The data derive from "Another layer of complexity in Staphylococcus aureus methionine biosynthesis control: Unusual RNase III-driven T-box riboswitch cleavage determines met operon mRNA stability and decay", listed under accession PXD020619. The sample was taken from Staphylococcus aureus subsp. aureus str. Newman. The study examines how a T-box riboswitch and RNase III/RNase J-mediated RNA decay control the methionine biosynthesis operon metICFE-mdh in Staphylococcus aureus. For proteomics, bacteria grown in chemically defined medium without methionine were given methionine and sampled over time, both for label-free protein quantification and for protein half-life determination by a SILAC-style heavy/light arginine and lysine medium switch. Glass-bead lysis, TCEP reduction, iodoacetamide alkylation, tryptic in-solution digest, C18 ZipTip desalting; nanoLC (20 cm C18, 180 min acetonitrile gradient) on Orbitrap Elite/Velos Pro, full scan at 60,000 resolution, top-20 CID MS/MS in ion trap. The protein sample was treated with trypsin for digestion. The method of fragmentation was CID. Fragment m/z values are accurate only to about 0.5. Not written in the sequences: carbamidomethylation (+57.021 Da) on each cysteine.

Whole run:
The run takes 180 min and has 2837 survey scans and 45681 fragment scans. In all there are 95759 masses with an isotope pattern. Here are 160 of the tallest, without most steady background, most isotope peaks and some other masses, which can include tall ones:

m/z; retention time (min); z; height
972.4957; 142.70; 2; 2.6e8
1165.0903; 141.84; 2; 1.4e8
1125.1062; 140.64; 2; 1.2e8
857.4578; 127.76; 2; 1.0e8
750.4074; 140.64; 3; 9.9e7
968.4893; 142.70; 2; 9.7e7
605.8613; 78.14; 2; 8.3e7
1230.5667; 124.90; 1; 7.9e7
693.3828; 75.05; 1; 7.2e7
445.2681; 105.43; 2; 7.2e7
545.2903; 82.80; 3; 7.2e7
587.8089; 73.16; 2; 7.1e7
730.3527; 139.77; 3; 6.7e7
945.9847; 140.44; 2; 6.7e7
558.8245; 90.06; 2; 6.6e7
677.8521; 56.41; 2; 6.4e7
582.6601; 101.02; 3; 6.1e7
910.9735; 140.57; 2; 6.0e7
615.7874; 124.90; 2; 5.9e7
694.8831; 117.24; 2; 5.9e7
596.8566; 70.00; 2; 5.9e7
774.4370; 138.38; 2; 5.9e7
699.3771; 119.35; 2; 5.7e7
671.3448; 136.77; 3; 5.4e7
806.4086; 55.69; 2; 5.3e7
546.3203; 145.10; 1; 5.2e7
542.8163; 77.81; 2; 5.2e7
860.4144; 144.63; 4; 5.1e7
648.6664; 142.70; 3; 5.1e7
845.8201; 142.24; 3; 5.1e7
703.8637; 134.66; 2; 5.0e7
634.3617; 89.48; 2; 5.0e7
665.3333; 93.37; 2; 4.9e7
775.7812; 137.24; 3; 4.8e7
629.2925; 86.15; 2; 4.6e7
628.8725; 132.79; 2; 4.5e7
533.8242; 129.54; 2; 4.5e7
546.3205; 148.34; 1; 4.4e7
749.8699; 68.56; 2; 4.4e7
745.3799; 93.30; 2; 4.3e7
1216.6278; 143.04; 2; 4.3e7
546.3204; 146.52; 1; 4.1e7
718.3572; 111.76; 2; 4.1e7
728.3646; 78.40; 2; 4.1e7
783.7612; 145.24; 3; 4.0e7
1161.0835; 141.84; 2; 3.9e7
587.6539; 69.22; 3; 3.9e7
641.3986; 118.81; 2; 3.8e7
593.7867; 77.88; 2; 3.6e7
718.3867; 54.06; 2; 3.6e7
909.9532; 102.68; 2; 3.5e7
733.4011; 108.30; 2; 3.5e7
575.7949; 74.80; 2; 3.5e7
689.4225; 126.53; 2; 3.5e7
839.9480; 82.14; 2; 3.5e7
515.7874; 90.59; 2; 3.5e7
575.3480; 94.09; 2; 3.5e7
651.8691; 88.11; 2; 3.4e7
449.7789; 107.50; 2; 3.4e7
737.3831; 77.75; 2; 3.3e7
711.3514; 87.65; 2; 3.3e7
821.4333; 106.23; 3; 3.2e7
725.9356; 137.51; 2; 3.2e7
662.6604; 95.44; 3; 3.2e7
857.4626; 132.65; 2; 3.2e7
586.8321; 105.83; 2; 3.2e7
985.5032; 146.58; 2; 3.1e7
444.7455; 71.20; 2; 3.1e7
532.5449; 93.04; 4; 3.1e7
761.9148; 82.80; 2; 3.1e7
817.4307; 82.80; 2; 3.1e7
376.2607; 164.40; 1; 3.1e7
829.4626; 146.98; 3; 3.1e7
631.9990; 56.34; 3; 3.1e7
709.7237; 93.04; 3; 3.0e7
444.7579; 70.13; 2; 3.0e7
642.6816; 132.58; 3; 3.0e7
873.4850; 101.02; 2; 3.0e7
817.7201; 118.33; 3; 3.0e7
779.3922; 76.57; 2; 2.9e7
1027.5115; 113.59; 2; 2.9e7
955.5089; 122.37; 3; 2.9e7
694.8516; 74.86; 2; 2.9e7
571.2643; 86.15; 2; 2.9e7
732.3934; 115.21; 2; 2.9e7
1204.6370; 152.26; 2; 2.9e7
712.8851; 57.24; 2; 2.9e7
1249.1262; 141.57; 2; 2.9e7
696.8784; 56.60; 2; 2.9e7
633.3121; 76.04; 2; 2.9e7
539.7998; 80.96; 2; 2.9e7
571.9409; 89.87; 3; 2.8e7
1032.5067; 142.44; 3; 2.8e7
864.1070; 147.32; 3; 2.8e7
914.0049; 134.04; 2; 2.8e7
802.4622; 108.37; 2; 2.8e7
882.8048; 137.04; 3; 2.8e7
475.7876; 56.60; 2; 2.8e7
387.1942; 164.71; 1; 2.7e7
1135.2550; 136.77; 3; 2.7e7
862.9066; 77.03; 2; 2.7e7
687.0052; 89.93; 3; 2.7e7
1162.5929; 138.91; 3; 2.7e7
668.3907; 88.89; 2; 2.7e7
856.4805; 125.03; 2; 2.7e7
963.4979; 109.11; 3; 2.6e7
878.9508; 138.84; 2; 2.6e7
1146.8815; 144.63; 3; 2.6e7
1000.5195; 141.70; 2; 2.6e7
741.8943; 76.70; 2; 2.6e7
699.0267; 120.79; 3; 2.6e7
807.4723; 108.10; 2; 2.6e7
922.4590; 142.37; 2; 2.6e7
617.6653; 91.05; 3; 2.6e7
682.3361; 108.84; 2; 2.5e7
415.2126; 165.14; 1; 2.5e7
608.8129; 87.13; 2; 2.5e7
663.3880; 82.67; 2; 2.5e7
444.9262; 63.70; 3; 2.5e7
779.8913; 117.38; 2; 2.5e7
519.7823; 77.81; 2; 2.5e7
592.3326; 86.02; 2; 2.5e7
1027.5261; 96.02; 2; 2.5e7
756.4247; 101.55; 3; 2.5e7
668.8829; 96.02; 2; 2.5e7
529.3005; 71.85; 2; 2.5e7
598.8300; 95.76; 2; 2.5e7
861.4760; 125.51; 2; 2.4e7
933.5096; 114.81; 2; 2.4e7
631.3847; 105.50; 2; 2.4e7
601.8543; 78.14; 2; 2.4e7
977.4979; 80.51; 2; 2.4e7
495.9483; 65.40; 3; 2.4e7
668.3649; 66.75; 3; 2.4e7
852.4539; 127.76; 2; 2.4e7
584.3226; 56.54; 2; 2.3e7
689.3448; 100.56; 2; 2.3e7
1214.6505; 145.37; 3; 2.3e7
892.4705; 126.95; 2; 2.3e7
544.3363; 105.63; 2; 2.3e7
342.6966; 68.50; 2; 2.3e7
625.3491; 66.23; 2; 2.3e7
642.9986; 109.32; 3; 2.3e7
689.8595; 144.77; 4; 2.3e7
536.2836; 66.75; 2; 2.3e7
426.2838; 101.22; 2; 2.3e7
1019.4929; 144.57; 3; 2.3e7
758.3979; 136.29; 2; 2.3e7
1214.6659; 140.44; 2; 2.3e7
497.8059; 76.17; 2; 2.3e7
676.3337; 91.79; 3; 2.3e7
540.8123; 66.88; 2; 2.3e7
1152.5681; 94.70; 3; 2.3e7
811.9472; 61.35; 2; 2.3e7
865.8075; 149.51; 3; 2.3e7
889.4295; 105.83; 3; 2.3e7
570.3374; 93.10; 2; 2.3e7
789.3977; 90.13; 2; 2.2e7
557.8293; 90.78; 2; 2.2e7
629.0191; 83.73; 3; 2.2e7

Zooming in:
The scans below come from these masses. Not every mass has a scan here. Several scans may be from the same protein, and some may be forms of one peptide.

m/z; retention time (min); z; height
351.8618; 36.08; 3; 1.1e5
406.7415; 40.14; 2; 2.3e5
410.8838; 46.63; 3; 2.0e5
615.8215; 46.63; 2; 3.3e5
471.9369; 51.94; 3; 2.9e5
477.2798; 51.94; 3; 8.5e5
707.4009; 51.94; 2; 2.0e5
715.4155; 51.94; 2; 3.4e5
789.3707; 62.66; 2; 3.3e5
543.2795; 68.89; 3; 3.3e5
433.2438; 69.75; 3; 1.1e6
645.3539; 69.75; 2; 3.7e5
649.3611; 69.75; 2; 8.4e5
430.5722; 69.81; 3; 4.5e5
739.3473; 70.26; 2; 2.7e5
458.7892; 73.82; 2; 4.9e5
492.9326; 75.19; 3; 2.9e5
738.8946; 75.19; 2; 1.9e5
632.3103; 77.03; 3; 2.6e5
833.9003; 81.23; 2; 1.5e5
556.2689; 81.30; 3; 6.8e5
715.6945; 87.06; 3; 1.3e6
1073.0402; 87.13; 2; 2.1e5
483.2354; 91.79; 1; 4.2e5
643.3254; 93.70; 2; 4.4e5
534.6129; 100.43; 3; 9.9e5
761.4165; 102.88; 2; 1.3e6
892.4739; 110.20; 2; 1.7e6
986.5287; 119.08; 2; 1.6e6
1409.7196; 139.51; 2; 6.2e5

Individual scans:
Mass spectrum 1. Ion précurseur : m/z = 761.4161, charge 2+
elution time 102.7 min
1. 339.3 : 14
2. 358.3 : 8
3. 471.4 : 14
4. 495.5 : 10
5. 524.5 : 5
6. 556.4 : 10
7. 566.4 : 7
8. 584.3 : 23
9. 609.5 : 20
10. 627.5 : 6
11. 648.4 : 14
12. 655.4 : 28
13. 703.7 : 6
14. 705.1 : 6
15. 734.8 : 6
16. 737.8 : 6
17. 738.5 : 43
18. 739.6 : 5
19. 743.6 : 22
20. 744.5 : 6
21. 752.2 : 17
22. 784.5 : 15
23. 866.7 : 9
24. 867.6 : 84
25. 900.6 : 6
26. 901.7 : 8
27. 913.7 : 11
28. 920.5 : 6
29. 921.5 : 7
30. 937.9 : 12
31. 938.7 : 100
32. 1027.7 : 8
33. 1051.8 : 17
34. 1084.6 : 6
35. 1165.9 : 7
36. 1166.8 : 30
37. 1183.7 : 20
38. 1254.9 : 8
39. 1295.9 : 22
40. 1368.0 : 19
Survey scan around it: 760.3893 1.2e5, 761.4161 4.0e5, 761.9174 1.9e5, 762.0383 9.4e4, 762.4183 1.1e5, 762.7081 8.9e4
Peaks accounted for: 339.3 -> y3+; 495.5 -> y5+; 609.5 -> y6+; 738.5 -> y7+; 867.6 -> y8+; 938.7 -> y9+; 1051.8 -> y10+; 1166.8 -> y11+; 1295.9 -> y12+; 648.4 -> y12++; 705.1 -> y13++; 471.4 -> b4+; 584.3 -> b5+; 655.4 -> b6+; 784.5 -> b7+; 913.7 -> b8+; 1027.7 -> b9+; 1084.6 -> b10+; 1183.7 -> b11+; 1254.9 -> b12+; 1368.0 -> b13+; 920.5 -> y9-H2O+; 921.5 -> y9-NH3+; 566.4 -> b5-H2O+; 1165.9 -> b11-H2O+; 556.4 -> a5+; 627.5 -> a6+; 739.6 -> y7+ iso1
ID: LLEDLAEENGVALK[Label:13C(6)15N(2)]
ID confidence: near certain
Other candidates: none close

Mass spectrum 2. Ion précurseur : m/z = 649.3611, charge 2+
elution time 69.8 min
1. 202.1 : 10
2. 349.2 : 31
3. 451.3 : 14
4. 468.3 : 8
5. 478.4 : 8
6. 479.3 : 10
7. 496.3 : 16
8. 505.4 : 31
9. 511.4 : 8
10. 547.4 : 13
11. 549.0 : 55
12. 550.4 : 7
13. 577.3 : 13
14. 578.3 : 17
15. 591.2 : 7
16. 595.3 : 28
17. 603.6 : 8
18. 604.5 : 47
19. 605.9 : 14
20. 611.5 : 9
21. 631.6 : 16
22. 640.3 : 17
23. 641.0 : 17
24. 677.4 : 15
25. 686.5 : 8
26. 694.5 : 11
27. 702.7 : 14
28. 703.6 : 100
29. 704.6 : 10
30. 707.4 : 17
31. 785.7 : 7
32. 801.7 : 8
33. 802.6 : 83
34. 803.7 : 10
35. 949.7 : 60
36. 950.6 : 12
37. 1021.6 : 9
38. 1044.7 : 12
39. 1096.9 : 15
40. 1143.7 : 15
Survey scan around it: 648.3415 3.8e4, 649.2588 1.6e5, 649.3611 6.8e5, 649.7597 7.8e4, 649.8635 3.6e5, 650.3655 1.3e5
Peaks accounted for: 505.4 -> y4+; 604.5 -> y5+; 703.6 -> y6+; 802.6 -> y7+; 949.7 -> y8+; 1096.9 -> y9+; 549.0 -> y9++; 605.9 -> y10++; 202.1 -> b2+; 349.2 -> b3+; 496.3 -> b4+; 595.3 -> b5+; 694.5 -> b6+; 1044.7 -> b9+; 1143.7 -> b10+; 686.5 -> y6-NH3+; 785.7 -> y7-NH3+; 478.4 -> b4-H2O+; 479.3 -> b4-NH3+; 578.3 -> b5-NH3+; 677.4 -> b6-NH3+; 468.3 -> a4+; 640.3 -> prec-H2O++; 704.6 -> y6+ iso1; 803.7 -> y7+ iso1; 950.6 -> y8+ iso1
ID: SNFFVVVNHVK[Label:13C(6)15N(2)]
ID confidence: near certain
Other candidates: none close

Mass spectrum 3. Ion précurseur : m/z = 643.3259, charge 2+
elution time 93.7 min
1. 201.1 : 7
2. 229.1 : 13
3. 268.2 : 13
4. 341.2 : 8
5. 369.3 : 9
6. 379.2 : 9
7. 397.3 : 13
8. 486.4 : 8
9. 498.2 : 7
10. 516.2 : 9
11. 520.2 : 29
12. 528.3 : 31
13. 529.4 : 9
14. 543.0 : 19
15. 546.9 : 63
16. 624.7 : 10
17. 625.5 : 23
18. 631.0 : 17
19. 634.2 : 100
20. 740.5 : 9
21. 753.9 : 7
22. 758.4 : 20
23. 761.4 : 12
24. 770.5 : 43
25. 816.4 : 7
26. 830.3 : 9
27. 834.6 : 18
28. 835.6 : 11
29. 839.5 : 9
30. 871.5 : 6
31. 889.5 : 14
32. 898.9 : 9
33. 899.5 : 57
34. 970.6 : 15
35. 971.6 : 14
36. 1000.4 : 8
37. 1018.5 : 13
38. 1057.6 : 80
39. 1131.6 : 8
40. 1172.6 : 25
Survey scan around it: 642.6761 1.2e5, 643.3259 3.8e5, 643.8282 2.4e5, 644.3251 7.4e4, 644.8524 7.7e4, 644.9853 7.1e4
Peaks accounted for: 268.2 -> y2+; 397.3 -> y3+; 528.3 -> y4+; 770.5 -> y6+; 899.5 -> y7+; 970.6 -> y8+; 1057.6 -> y9+; 1172.6 -> y10+; 229.1 -> b2+; 516.2 -> b5+; 758.4 -> b7+; 889.5 -> b8+; 1018.5 -> b9+; 1131.6 -> b10+; 379.2 -> y3-H2O+; 369.3 -> b4-H2O+; 498.2 -> b5-H2O+; 871.5 -> b8-H2O+; 1000.4 -> b9-H2O+; 201.1 -> a2+; 634.2 -> prec-H2O++
ID: IDSAEEIMELK[Label:13C(6)15N(2)]
ID confidence: near certain
Other candidates: none close

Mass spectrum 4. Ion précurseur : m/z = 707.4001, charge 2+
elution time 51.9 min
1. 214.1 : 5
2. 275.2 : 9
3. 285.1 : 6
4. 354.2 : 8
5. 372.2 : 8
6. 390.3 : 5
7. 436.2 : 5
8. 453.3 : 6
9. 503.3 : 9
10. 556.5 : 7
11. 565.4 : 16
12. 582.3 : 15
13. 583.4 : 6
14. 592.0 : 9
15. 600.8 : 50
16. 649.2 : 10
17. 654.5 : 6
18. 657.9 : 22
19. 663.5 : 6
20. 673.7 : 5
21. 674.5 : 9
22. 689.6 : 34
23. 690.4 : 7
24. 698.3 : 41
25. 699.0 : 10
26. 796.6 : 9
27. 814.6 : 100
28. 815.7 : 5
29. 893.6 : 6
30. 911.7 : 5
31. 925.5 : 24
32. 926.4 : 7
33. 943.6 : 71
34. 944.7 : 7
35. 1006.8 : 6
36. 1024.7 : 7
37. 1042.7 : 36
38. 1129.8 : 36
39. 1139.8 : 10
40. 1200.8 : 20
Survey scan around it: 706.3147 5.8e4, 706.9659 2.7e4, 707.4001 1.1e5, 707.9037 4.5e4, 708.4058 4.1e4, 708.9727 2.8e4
Peaks accounted for: 275.2 -> y2+; 390.3 -> y3+; 503.3 -> y4+; 814.6 -> y7+; 943.6 -> y8+; 1042.7 -> y9+; 1129.8 -> y10+; 565.4 -> y10++; 1200.8 -> y11+; 600.8 -> y11++; 657.9 -> y12++; 214.1 -> b2+; 285.1 -> b3+; 372.2 -> b4+; 911.7 -> b9+; 1139.8 -> b11+; 796.6 -> y7-H2O+; 925.5 -> y8-H2O+; 556.5 -> y10-H2O++; 592.0 -> y11-H2O++; 649.2 -> y12-H2O++; 354.2 -> b4-H2O+; 453.3 -> b5-H2O+; 582.3 -> b6-H2O+; 893.6 -> b9-H2O+; 1006.8 -> b10-H2O+; 698.3 -> prec-H2O++; 815.7 -> y7+ iso1; 926.4 -> y8-H2O+ iso1; 944.7 -> y8+ iso1
ID: VNASVEPTLIDKK
ID confidence: near certain
Other candidates: none close

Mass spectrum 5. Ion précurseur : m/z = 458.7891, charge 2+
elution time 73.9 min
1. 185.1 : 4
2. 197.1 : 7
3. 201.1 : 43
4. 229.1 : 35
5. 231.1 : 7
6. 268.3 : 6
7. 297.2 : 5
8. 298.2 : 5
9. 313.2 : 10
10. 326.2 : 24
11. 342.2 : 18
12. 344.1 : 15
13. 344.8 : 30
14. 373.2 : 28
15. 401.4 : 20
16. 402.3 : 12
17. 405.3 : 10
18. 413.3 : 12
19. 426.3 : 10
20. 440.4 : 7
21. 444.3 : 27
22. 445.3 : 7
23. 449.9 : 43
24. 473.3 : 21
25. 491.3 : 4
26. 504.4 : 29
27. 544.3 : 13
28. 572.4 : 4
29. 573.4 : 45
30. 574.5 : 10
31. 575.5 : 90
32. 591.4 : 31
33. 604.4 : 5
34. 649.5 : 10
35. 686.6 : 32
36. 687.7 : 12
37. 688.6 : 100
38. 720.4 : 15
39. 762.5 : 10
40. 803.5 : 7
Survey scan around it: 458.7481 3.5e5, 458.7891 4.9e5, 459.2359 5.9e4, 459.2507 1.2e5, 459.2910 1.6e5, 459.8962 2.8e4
Peaks accounted for: 268.3 -> y2+; 405.3 -> y3+; 504.4 -> y4+; 575.5 -> y5+; 688.6 -> y6+; 344.8 -> y6++; 401.4 -> y7++; 229.1 -> b2+; 342.2 -> b3+; 413.3 -> b4+; 649.5 -> b6+; 762.5 -> b7+; 201.1 -> a2+; 449.9 -> prec-H2O++
ID: DLLAVHLK[Label:13C(6)15N(2)]
ID confidence: near certain
Other candidates: none close

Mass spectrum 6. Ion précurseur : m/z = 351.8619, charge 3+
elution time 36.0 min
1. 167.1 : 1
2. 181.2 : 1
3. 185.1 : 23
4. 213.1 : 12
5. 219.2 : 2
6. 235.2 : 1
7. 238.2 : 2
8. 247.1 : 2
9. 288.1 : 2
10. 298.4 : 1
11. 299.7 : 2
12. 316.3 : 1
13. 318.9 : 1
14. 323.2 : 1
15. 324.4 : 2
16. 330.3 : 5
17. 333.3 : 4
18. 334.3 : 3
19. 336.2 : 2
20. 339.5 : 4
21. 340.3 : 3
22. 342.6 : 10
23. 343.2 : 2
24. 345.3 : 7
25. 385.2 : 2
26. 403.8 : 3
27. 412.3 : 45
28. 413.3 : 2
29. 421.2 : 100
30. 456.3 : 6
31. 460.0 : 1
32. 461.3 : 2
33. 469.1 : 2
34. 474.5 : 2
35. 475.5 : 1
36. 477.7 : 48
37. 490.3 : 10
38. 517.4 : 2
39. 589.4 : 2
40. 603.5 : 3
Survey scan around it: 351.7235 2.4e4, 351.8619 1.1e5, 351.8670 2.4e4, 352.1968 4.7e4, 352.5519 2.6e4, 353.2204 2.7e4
Peaks accounted for: 185.1 -> y1+; 461.3 -> y3+; 421.2 -> y6++; 477.7 -> y7++; 213.1 -> b2+; 456.3 -> b4+; 412.3 -> y6-H2O++
ID: VIENHYIR[Label:13C(6)15N(4)]
ID confidence: near certain
Other candidates: none close

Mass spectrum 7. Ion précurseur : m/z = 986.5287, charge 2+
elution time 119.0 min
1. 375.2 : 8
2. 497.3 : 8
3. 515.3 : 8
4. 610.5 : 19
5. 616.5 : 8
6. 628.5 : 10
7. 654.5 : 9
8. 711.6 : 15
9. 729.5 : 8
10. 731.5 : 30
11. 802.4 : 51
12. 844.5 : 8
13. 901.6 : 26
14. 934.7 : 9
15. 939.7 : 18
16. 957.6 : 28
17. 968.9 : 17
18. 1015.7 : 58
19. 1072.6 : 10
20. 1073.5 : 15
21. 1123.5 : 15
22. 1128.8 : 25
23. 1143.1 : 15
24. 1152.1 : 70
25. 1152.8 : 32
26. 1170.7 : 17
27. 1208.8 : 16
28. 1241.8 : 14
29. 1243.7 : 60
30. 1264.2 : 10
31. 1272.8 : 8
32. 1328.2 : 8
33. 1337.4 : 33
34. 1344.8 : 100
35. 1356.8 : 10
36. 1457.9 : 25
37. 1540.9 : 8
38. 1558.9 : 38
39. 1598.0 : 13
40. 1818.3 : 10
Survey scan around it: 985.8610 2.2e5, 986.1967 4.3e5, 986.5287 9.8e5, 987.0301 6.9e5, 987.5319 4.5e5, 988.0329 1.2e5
Peaks accounted for: 375.2 -> y3+; 616.5 -> y5+; 731.5 -> y6+; 802.4 -> y7+; 901.6 -> y8+; 1015.7 -> y9+; 1128.8 -> y10+; 1243.7 -> y11+; 1344.8 -> y12+; 1457.9 -> y13+; 1558.9 -> y14+; 515.3 -> b6+; 628.5 -> b7+; 729.5 -> b8+; 844.5 -> b9+; 957.6 -> b10+; 1170.7 -> b12+; 1241.8 -> b13+; 1356.8 -> b14+; 1598.0 -> b16+; 1540.9 -> y14-H2O+; 497.3 -> b6-H2O+; 610.5 -> b7-H2O+; 711.6 -> b8-H2O+; 939.7 -> b10-H2O+
ID: GISGVTLTDINVADQLGYK[Label:13C(6)15N(2)]
ID confidence: near certain
Other candidates: none close

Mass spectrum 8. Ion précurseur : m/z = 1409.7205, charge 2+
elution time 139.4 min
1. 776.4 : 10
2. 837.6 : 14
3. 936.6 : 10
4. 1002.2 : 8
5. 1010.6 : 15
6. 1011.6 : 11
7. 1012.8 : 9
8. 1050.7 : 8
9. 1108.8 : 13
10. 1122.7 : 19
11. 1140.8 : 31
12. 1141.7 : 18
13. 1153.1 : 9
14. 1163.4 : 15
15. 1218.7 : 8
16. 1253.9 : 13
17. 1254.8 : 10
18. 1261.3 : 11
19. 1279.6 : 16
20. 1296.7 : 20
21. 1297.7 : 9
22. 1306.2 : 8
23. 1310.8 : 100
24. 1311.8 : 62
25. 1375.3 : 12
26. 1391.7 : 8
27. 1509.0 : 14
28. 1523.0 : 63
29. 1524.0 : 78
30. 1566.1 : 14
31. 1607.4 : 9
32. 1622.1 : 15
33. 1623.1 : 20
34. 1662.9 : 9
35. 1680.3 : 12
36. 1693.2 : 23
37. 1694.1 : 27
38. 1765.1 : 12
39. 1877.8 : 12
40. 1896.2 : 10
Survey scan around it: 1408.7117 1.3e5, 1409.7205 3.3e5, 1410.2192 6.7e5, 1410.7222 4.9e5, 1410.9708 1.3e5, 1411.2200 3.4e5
Peaks accounted for: 837.6 -> y7+; 1140.8 -> y10+; 1253.9 -> y11+; 1310.8 -> y12+; 1523.0 -> y14+; 1622.1 -> y15+; 1693.2 -> y16+; 1296.7 -> b12+; 1509.0 -> b14+; 1122.7 -> y10-H2O+; 1279.6 -> b12-NH3+; 1141.7 -> y10+ iso1; 1254.8 -> y11+ iso1; 1297.7 -> b12+ iso1; 1311.8 -> y12+ iso1; 1694.1 -> y16+ iso1
ID: VANYDNQSYAAVIVGLESSPEELITK[Label:13C(6)15N(2)]
ID confidence: very likely
Other candidates: none close

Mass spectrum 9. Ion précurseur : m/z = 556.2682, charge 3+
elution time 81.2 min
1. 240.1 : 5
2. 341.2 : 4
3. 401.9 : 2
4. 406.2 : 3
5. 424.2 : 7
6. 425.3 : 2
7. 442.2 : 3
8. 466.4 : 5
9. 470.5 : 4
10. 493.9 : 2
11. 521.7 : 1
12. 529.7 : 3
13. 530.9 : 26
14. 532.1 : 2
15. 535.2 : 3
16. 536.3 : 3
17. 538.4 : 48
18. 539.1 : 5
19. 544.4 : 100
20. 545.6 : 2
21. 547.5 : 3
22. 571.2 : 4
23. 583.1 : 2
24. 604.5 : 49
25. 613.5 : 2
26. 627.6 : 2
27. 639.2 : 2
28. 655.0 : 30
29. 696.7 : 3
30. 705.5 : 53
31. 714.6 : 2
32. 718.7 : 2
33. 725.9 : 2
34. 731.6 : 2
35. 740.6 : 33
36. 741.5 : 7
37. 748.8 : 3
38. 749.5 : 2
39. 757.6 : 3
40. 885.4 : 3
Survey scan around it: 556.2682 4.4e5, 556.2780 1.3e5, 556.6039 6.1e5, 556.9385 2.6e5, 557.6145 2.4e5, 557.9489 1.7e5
Peaks accounted for: 466.4 -> y8++; 530.9 -> y9++; 604.5 -> y10++; 655.0 -> y11++; 705.5 -> y12++; 240.1 -> b2-H2O+; 341.2 -> b3-H2O+; 442.2 -> b4-H2O+; 424.2 -> b7-H2O++
ID: EQTTFEEALDEAKR
ID confidence: near certain
Other candidates: none close

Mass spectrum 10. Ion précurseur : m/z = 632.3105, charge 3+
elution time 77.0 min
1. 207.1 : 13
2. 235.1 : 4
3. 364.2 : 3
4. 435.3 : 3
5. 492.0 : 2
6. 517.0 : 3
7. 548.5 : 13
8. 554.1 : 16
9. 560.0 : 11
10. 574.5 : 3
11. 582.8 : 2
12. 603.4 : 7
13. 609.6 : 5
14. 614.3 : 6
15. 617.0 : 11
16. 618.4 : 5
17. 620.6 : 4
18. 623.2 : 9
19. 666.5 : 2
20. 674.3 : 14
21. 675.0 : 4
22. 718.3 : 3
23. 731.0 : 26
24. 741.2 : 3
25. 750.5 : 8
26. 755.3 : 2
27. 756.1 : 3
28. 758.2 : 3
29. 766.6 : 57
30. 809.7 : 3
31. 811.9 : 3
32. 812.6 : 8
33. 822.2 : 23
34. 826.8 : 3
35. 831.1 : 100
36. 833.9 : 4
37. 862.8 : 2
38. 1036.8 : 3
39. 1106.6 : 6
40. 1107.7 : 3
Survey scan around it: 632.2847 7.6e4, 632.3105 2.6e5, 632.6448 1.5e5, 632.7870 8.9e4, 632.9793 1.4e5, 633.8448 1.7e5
Peaks accounted for: 618.4 -> y5+; 492.0 -> y8++; 617.0 -> y10++; 674.3 -> y11++; 731.0 -> y12++; 766.6 -> y13++; 831.1 -> y14++; 235.1 -> b2+; 364.2 -> b3+; 435.3 -> b4+; 548.5 -> b5+; 582.8 -> b10++; 822.2 -> y14-H2O++; 517.0 -> b9-H2O++; 207.1 -> a2+
ID: SFEAIDLHHNIYENGK[Label:13C(6)15N(2)]
ID confidence: near certain
Other candidates: none close

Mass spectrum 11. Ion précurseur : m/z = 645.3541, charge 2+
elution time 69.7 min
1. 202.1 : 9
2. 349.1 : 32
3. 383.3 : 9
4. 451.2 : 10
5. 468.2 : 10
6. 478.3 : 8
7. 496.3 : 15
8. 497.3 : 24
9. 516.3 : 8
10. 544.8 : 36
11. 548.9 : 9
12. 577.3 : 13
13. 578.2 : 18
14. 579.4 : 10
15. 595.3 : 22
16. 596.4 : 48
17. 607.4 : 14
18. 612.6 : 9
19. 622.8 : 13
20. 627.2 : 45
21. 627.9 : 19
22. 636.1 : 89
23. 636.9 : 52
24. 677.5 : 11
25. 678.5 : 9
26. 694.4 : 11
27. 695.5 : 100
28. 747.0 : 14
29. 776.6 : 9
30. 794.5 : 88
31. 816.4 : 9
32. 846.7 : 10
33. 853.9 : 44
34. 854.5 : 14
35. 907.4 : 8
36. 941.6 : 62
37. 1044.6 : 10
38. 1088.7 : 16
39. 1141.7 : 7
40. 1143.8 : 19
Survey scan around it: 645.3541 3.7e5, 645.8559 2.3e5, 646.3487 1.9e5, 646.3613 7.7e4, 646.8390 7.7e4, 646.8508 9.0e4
Against scan 2, this peptide measures about 8.01 Da lighter. The peaks in common include scan 2's b2+, b3+, b4+, b5+, b6+, b9+ and b10+. Moved by the same mass: scan 2's y4+ to 497.3, y5+ to 596.4, y6+ to 695.5, y7+ to 794.5, y8+ to 941.6.
Peaks accounted for: 383.3 -> y3+; 497.3 -> y4+; 596.4 -> y5+; 695.5 -> y6+; 794.5 -> y7+; 941.6 -> y8+; 1088.7 -> y9+; 544.8 -> y9++; 202.1 -> b2+; 349.1 -> b3+; 496.3 -> b4+; 595.3 -> b5+; 694.4 -> b6+; 907.4 -> b8+; 1044.6 -> b9+; 1143.8 -> b10+; 478.3 -> b4-H2O+; 577.3 -> b5-H2O+; 578.2 -> b5-NH3+; 468.2 -> a4+; 677.5 -> y6-H2O+ or b6-NH3+; 636.1 -> prec-H2O++
ID: SNFFVVVNHVK
ID confidence: near certain
Other candidates: none close

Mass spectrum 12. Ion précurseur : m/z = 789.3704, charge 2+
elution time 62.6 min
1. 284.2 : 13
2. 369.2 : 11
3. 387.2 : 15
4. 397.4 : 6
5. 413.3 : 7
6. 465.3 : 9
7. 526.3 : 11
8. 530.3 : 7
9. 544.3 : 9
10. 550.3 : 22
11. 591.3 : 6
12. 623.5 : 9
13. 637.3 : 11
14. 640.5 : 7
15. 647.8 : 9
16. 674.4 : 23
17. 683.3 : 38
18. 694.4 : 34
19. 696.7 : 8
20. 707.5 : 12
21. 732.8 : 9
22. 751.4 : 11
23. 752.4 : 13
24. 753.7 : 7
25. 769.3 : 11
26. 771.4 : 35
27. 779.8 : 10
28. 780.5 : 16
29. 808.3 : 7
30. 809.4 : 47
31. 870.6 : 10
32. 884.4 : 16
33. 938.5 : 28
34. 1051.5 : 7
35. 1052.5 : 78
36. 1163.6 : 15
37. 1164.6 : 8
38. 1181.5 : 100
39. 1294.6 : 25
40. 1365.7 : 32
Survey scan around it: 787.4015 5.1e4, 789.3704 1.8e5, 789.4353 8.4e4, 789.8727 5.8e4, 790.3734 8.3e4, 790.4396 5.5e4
Peaks accounted for: 387.2 -> y3+; 550.3 -> y4+; 637.3 -> y5+; 694.4 -> y6+; 809.4 -> y7+; 938.5 -> y8+; 1052.5 -> y9+; 1181.5 -> y10+; 591.3 -> y10++; 1294.6 -> y11+; 647.8 -> y11++; 1365.7 -> y12+; 683.3 -> y12++; 732.8 -> y13++; 284.2 -> b3+; 397.4 -> b4+; 526.3 -> b5+; 640.5 -> b6+; 884.4 -> b8+; 369.2 -> y3-H2O+; 674.4 -> y12-H2O++; 623.5 -> b6-NH3+; 751.4 -> b7-H2O+; 752.4 -> b7-NH3+; 1163.6 -> a11+; 780.5 -> prec-H2O++
ID: LVAIENEDGSYSDR[Label:13C(6)15N(4)]
ID confidence: near certain
Other candidates: none close

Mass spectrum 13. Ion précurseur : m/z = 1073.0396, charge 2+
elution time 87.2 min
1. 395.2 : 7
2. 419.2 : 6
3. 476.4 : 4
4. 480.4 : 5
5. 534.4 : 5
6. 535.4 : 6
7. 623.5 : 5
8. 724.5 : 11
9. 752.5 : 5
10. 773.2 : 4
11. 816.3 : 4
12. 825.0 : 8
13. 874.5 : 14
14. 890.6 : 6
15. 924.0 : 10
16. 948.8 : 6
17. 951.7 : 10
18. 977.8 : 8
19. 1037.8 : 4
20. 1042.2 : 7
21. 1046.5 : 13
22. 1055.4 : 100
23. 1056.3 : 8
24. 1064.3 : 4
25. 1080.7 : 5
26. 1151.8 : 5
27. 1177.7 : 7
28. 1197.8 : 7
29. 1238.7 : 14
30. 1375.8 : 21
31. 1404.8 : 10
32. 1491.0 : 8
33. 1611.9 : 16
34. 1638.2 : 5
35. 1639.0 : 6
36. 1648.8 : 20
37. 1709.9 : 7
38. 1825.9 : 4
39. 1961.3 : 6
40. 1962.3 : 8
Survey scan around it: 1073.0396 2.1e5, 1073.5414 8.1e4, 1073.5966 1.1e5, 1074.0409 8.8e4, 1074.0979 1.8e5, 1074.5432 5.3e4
Peaks accounted for: 419.2 -> y3+; 623.5 -> y5+; 724.5 -> y6+; 951.7 -> y8+; 1080.7 -> y9+; 1151.8 -> y10+; 1238.7 -> y11+; 1375.8 -> y12+; 1648.8 -> y15+; 825.0 -> y15++; 874.5 -> y16++; 924.0 -> y17++; 480.4 -> b5-NH3+; 752.5 -> b8-H2O+; 890.6 -> b9-NH3+; 1177.7 -> b12-NH3+; 1404.8 -> b14-NH3+; 1709.9 -> b17-NH3+; 1064.3 -> prec-H2O++
ID: QGIVVGTDHSAENITGFYTK[Label:13C(6)15N(2)]
ID confidence: near certain
Other candidates: none close

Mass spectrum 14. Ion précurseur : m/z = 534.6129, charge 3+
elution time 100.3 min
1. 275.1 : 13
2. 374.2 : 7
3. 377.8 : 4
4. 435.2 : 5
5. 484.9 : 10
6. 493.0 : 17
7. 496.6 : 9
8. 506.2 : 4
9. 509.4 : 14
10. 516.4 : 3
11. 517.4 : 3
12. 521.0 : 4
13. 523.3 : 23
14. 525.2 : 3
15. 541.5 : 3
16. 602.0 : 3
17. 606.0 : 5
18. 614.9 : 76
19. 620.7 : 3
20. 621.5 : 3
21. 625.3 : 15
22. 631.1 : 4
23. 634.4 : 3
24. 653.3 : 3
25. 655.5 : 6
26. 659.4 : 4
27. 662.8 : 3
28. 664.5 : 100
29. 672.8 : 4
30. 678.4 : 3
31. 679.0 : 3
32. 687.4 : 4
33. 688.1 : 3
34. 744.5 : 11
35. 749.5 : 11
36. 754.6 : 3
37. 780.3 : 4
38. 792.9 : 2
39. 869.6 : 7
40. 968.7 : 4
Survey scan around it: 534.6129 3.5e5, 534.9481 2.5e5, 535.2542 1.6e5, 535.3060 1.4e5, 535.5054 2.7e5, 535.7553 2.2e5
Peaks accounted for: 653.3 -> y5+; 754.6 -> y6+; 377.8 -> y6++; 869.6 -> y7+; 435.2 -> y7++; 968.7 -> y8+; 484.9 -> y8++; 541.5 -> y9++; 614.9 -> y10++; 664.5 -> y11++; 744.5 -> y12++; 496.6 -> y12+++; 275.1 -> b2+; 374.2 -> b3+; 634.4 -> b5+
ID: NCVFLVDTFHTLK[Label:13C(6)15N(2)]
ID confidence: near certain
Other candidates: none close

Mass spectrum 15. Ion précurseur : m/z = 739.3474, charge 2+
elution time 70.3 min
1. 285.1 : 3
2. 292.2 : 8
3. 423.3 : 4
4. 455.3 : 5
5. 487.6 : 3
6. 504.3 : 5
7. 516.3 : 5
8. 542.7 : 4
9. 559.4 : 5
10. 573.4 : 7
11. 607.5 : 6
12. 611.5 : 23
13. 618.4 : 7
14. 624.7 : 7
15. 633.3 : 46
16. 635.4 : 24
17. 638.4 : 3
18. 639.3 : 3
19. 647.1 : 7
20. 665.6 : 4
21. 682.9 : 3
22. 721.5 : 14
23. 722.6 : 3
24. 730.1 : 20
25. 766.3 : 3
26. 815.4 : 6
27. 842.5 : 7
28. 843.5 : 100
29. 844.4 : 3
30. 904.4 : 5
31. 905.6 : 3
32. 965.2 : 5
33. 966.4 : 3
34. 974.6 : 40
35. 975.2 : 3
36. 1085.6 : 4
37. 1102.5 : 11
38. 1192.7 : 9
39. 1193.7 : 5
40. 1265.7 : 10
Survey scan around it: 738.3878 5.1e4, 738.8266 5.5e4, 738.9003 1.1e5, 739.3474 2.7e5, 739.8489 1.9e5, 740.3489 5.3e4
Peaks accounted for: 516.3 -> y4+; 843.5 -> y7+; 974.6 -> y8+; 1102.5 -> y9+; 1265.7 -> y10+; 633.3 -> y10++; 682.9 -> y11++; 504.3 -> b4+; 635.4 -> b5+; 1085.6 -> y9-NH3+; 618.4 -> b5-NH3+; 607.5 -> a5+; 730.1 -> prec-H2O++; 844.4 -> y7+ iso1
ID: LVYQMPTEDESR[Label:13C(6)15N(4)]
ID confidence: near certain
Other candidates: none close

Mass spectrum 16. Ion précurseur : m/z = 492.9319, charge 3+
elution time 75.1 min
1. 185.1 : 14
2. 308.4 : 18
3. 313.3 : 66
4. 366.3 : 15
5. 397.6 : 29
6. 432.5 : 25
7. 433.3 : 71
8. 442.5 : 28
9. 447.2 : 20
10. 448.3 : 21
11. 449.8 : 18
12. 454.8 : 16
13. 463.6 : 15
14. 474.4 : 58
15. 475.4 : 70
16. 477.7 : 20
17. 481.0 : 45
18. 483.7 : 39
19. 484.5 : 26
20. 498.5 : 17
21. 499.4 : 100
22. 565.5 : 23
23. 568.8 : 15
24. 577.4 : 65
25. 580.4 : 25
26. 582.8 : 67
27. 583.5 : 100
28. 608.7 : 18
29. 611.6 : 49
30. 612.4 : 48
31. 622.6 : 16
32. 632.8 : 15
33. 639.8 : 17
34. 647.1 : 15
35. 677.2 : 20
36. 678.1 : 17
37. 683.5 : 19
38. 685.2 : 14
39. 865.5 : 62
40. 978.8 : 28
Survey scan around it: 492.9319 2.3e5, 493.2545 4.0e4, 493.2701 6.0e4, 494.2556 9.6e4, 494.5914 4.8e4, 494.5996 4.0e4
Peaks accounted for: 185.1 -> y1+; 313.3 -> y3+; 499.4 -> y4+; 612.4 -> y5+; 683.5 -> y6+; 366.3 -> b3+; 865.5 -> b8+; 433.3 -> b8++; 582.8 -> b10++; 611.6 -> b11++; 481.0 -> b9-H2O++; 647.1 -> b12++ or y12-H2O++
ID: R[Label:13C(6)15N(4)]AQEIDAALWGAR[Label:13C(6)15N(4)]
ID confidence: near certain
Other candidates: none close

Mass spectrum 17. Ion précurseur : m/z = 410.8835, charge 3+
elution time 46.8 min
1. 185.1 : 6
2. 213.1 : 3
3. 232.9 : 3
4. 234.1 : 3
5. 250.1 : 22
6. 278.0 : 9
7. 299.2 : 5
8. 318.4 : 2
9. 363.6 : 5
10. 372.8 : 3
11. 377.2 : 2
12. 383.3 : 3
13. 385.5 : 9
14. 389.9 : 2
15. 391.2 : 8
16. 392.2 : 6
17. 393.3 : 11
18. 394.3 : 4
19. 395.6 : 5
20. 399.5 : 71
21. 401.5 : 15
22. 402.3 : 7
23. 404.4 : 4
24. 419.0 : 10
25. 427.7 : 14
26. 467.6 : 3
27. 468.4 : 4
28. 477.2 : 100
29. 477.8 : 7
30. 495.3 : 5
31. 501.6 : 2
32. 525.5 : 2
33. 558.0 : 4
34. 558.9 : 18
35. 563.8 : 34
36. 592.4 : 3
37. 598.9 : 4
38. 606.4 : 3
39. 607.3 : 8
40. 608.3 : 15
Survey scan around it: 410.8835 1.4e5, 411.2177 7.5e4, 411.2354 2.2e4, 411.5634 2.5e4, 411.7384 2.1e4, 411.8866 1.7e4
Peaks accounted for: 427.7 -> y7++; 477.2 -> y8++; 558.9 -> y9++; 278.0 -> b2+; 377.2 -> b3+; 419.0 -> y7-H2O++; 250.1 -> a2+ or y2-H2O+
ID: NYVQSHSFIK[Label:13C(6)15N(2)]
ID confidence: near certain
Other candidates: none close

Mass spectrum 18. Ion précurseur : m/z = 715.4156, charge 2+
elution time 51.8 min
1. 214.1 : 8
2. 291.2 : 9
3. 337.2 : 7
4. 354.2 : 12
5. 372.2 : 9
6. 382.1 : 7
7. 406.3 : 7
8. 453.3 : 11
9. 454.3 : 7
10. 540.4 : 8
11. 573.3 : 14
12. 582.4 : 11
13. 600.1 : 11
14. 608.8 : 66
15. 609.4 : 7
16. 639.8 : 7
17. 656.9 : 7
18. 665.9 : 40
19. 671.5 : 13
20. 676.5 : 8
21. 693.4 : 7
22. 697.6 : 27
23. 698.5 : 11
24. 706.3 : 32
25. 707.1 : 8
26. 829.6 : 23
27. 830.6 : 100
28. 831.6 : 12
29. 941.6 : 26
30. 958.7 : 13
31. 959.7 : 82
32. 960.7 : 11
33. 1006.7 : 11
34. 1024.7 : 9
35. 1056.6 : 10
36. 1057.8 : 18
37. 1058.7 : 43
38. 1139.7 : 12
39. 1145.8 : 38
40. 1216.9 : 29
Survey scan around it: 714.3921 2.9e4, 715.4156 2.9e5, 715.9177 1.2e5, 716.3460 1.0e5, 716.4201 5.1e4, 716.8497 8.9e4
Compared with scan 4, this peptide measures about 16.03 Da heavier. Recurring here: scan 4's b2+, b4+ and b11+. Shifted by that mass: scan 4's y2+ to 291.2, y3+ to 406.3, y7+ to 830.6, y8+ to 959.7, y9+ to 1058.7.
Peaks accounted for: 291.2 -> y2+; 406.3 -> y3+; 830.6 -> y7+; 959.7 -> y8+; 1058.7 -> y9+; 1145.8 -> y10+; 573.3 -> y10++; 1216.9 -> y11+; 608.8 -> y11++; 665.9 -> y12++; 214.1 -> b2+; 372.2 -> b4+; 697.6 -> b7+; 1024.7 -> b10+; 1139.7 -> b11+; 941.6 -> y8-H2O+; 600.1 -> y11-H2O++; 656.9 -> y12-H2O++; 354.2 -> b4-H2O+; 453.3 -> b5-H2O+; 582.4 -> b6-H2O+; 1006.7 -> b10-H2O+; 706.3 -> prec-H2O++; 698.5 -> b7+ iso1; 831.6 -> y7+ iso1; 960.7 -> y8+ iso1
ID: VNASVEPTLIDK[Label:13C(6)15N(2)]K[Label:13C(6)15N(2)]
ID confidence: near certain
Other candidates: none close

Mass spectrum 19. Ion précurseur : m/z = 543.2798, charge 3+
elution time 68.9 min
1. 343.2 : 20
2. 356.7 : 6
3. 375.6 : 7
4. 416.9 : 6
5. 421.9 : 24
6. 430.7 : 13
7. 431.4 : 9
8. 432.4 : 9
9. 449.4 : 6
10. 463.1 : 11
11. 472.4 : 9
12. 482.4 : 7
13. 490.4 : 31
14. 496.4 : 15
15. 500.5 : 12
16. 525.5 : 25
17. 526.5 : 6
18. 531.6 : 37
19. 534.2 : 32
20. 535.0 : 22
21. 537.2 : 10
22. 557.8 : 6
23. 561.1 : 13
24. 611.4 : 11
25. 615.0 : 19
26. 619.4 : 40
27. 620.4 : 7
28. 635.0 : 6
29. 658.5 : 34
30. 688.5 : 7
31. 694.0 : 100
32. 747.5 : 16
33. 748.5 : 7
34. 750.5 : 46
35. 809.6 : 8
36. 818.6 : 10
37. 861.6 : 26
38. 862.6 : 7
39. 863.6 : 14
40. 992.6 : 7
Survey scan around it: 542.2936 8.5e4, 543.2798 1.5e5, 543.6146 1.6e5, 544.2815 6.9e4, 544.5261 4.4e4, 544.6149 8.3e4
Peaks accounted for: 343.2 -> y3+; 490.4 -> y4+; 619.4 -> y5+; 863.6 -> y7+; 500.5 -> y8++; 557.8 -> y9++; 615.0 -> y10++; 658.5 -> y11++; 694.0 -> y12++; 463.1 -> y12+++; 472.4 -> y4-H2O+; 611.4 -> b6-H2O+; 747.5 -> b7-H2O+; 992.6 -> b9-NH3+; 561.1 -> b10-H2O++; 496.4 -> b5-H2O+ or b9-H2O++; 750.5 -> y6+ or y13++; 620.4 -> y5+ iso1
ID: QIASNDK[Label:13C(6)15N(2)]LMEFGTR[Label:13C(6)15N(4)]
ID confidence: near certain
Other candidates: none close

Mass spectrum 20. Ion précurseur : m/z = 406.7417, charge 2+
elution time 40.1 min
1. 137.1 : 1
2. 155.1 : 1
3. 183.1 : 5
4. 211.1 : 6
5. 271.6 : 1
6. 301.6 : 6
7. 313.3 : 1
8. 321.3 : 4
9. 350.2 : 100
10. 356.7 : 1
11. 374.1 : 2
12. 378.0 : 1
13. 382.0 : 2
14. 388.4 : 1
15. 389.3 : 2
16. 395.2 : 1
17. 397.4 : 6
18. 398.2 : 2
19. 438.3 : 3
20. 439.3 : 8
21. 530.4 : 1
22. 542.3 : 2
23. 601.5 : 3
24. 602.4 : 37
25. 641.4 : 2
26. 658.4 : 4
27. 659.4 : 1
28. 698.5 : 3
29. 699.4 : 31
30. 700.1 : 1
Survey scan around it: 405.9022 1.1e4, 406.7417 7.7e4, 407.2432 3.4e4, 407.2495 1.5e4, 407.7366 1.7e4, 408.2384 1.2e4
Peaks accounted for: 439.3 -> y4+; 602.4 -> y5+; 699.4 -> y6+; 350.2 -> y6++; 211.1 -> b2+; 374.1 -> b3+; 658.4 -> b6+; 641.4 -> b6-NH3+; 183.1 -> a2+; 659.4 -> b6+ iso1
ID: LPYGVQK[Label:13C(6)15N(2)]
ID confidence: near certain
Other candidates: none close

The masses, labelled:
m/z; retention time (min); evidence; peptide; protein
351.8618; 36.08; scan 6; VIENHYIR[Label:13C(6)15N(4)]; nadE
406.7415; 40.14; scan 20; LPYGVQK[Label:13C(6)15N(2)]; nadE
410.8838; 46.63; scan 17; NYVQSHSFIK[Label:13C(6)15N(2)]; nadE
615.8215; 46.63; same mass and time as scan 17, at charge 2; NYVQSHSFIK[Label:13C(6)15N(2)]; nadE
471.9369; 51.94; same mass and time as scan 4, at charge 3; VNASVEPTLIDKK; metL
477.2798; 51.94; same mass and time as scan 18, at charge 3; VNASVEPTLIDK[Label:13C(6)15N(2)]K[Label:13C(6)15N(2)]; metL
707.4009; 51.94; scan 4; VNASVEPTLIDKK; metL
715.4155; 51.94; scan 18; VNASVEPTLIDK[Label:13C(6)15N(2)]K[Label:13C(6)15N(2)]; metL
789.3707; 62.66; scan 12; LVAIENEDGSYSDR[Label:13C(6)15N(4)]; nadE
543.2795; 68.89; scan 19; QIASNDK[Label:13C(6)15N(2)]LMEFGTR[Label:13C(6)15N(4)]; nadE
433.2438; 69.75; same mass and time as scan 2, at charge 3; SNFFVVVNHVK[Label:13C(6)15N(2)]; metL
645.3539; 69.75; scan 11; SNFFVVVNHVK; metL
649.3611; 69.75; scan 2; SNFFVVVNHVK[Label:13C(6)15N(2)]; metL
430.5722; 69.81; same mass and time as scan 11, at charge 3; SNFFVVVNHVK; metL
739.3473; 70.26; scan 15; LVYQMPTEDESR[Label:13C(6)15N(4)]; nadE
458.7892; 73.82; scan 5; DLLAVHLK[Label:13C(6)15N(2)]; metL
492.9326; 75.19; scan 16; R[Label:13C(6)15N(4)]AQEIDAALWGAR[Label:13C(6)15N(4)]; nadE
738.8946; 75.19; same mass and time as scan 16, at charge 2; R[Label:13C(6)15N(4)]AQEIDAALWGAR[Label:13C(6)15N(4)]; nadE
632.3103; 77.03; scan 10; SFEAIDLHHNIYENGK[Label:13C(6)15N(2)]; nadE
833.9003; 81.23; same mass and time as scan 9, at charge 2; EQTTFEEALDEAKR; metL
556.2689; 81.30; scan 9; EQTTFEEALDEAKR; metL
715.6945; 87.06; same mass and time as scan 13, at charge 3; QGIVVGTDHSAENITGFYTK[Label:13C(6)15N(2)]; nadE
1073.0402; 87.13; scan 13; QGIVVGTDHSAENITGFYTK[Label:13C(6)15N(2)]; nadE
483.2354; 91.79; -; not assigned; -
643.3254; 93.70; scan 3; IDSAEEIMELK[Label:13C(6)15N(2)]; nadE
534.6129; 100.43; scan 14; NCVFLVDTFHTLK[Label:13C(6)15N(2)]; nadE
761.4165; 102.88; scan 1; LLEDLAEENGVALK[Label:13C(6)15N(2)]; metL
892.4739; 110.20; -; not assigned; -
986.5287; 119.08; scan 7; GISGVTLTDINVADQLGYK[Label:13C(6)15N(2)]; metL
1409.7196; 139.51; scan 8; VANYDNQSYAAVIVGLESSPEELITK[Label:13C(6)15N(2)]; metL

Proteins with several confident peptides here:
- Scans 1, 2, 4, 5, 7, 8, 9, 11 and 18: 7 peptides of Homoserine dehydrogenase (metL, A0A0H3K8E1). These scans cover residues 106-127, 172-185, 227-245, 259-271, 355-365 and 387-412 of its 426 residues.
- Scans 3, 6, 10, 12, 13, 14, 15, 16, 17, 19 and 20: 11 peptides of NH(3)-dependent NAD(+) synthetase (nadE, A0A380EL27). These scans cover residues 49-75, 126-138, 233-246, 309-336, 406-416, 421-430, 470-476, 541-560 and 637-644 of its 661 residues.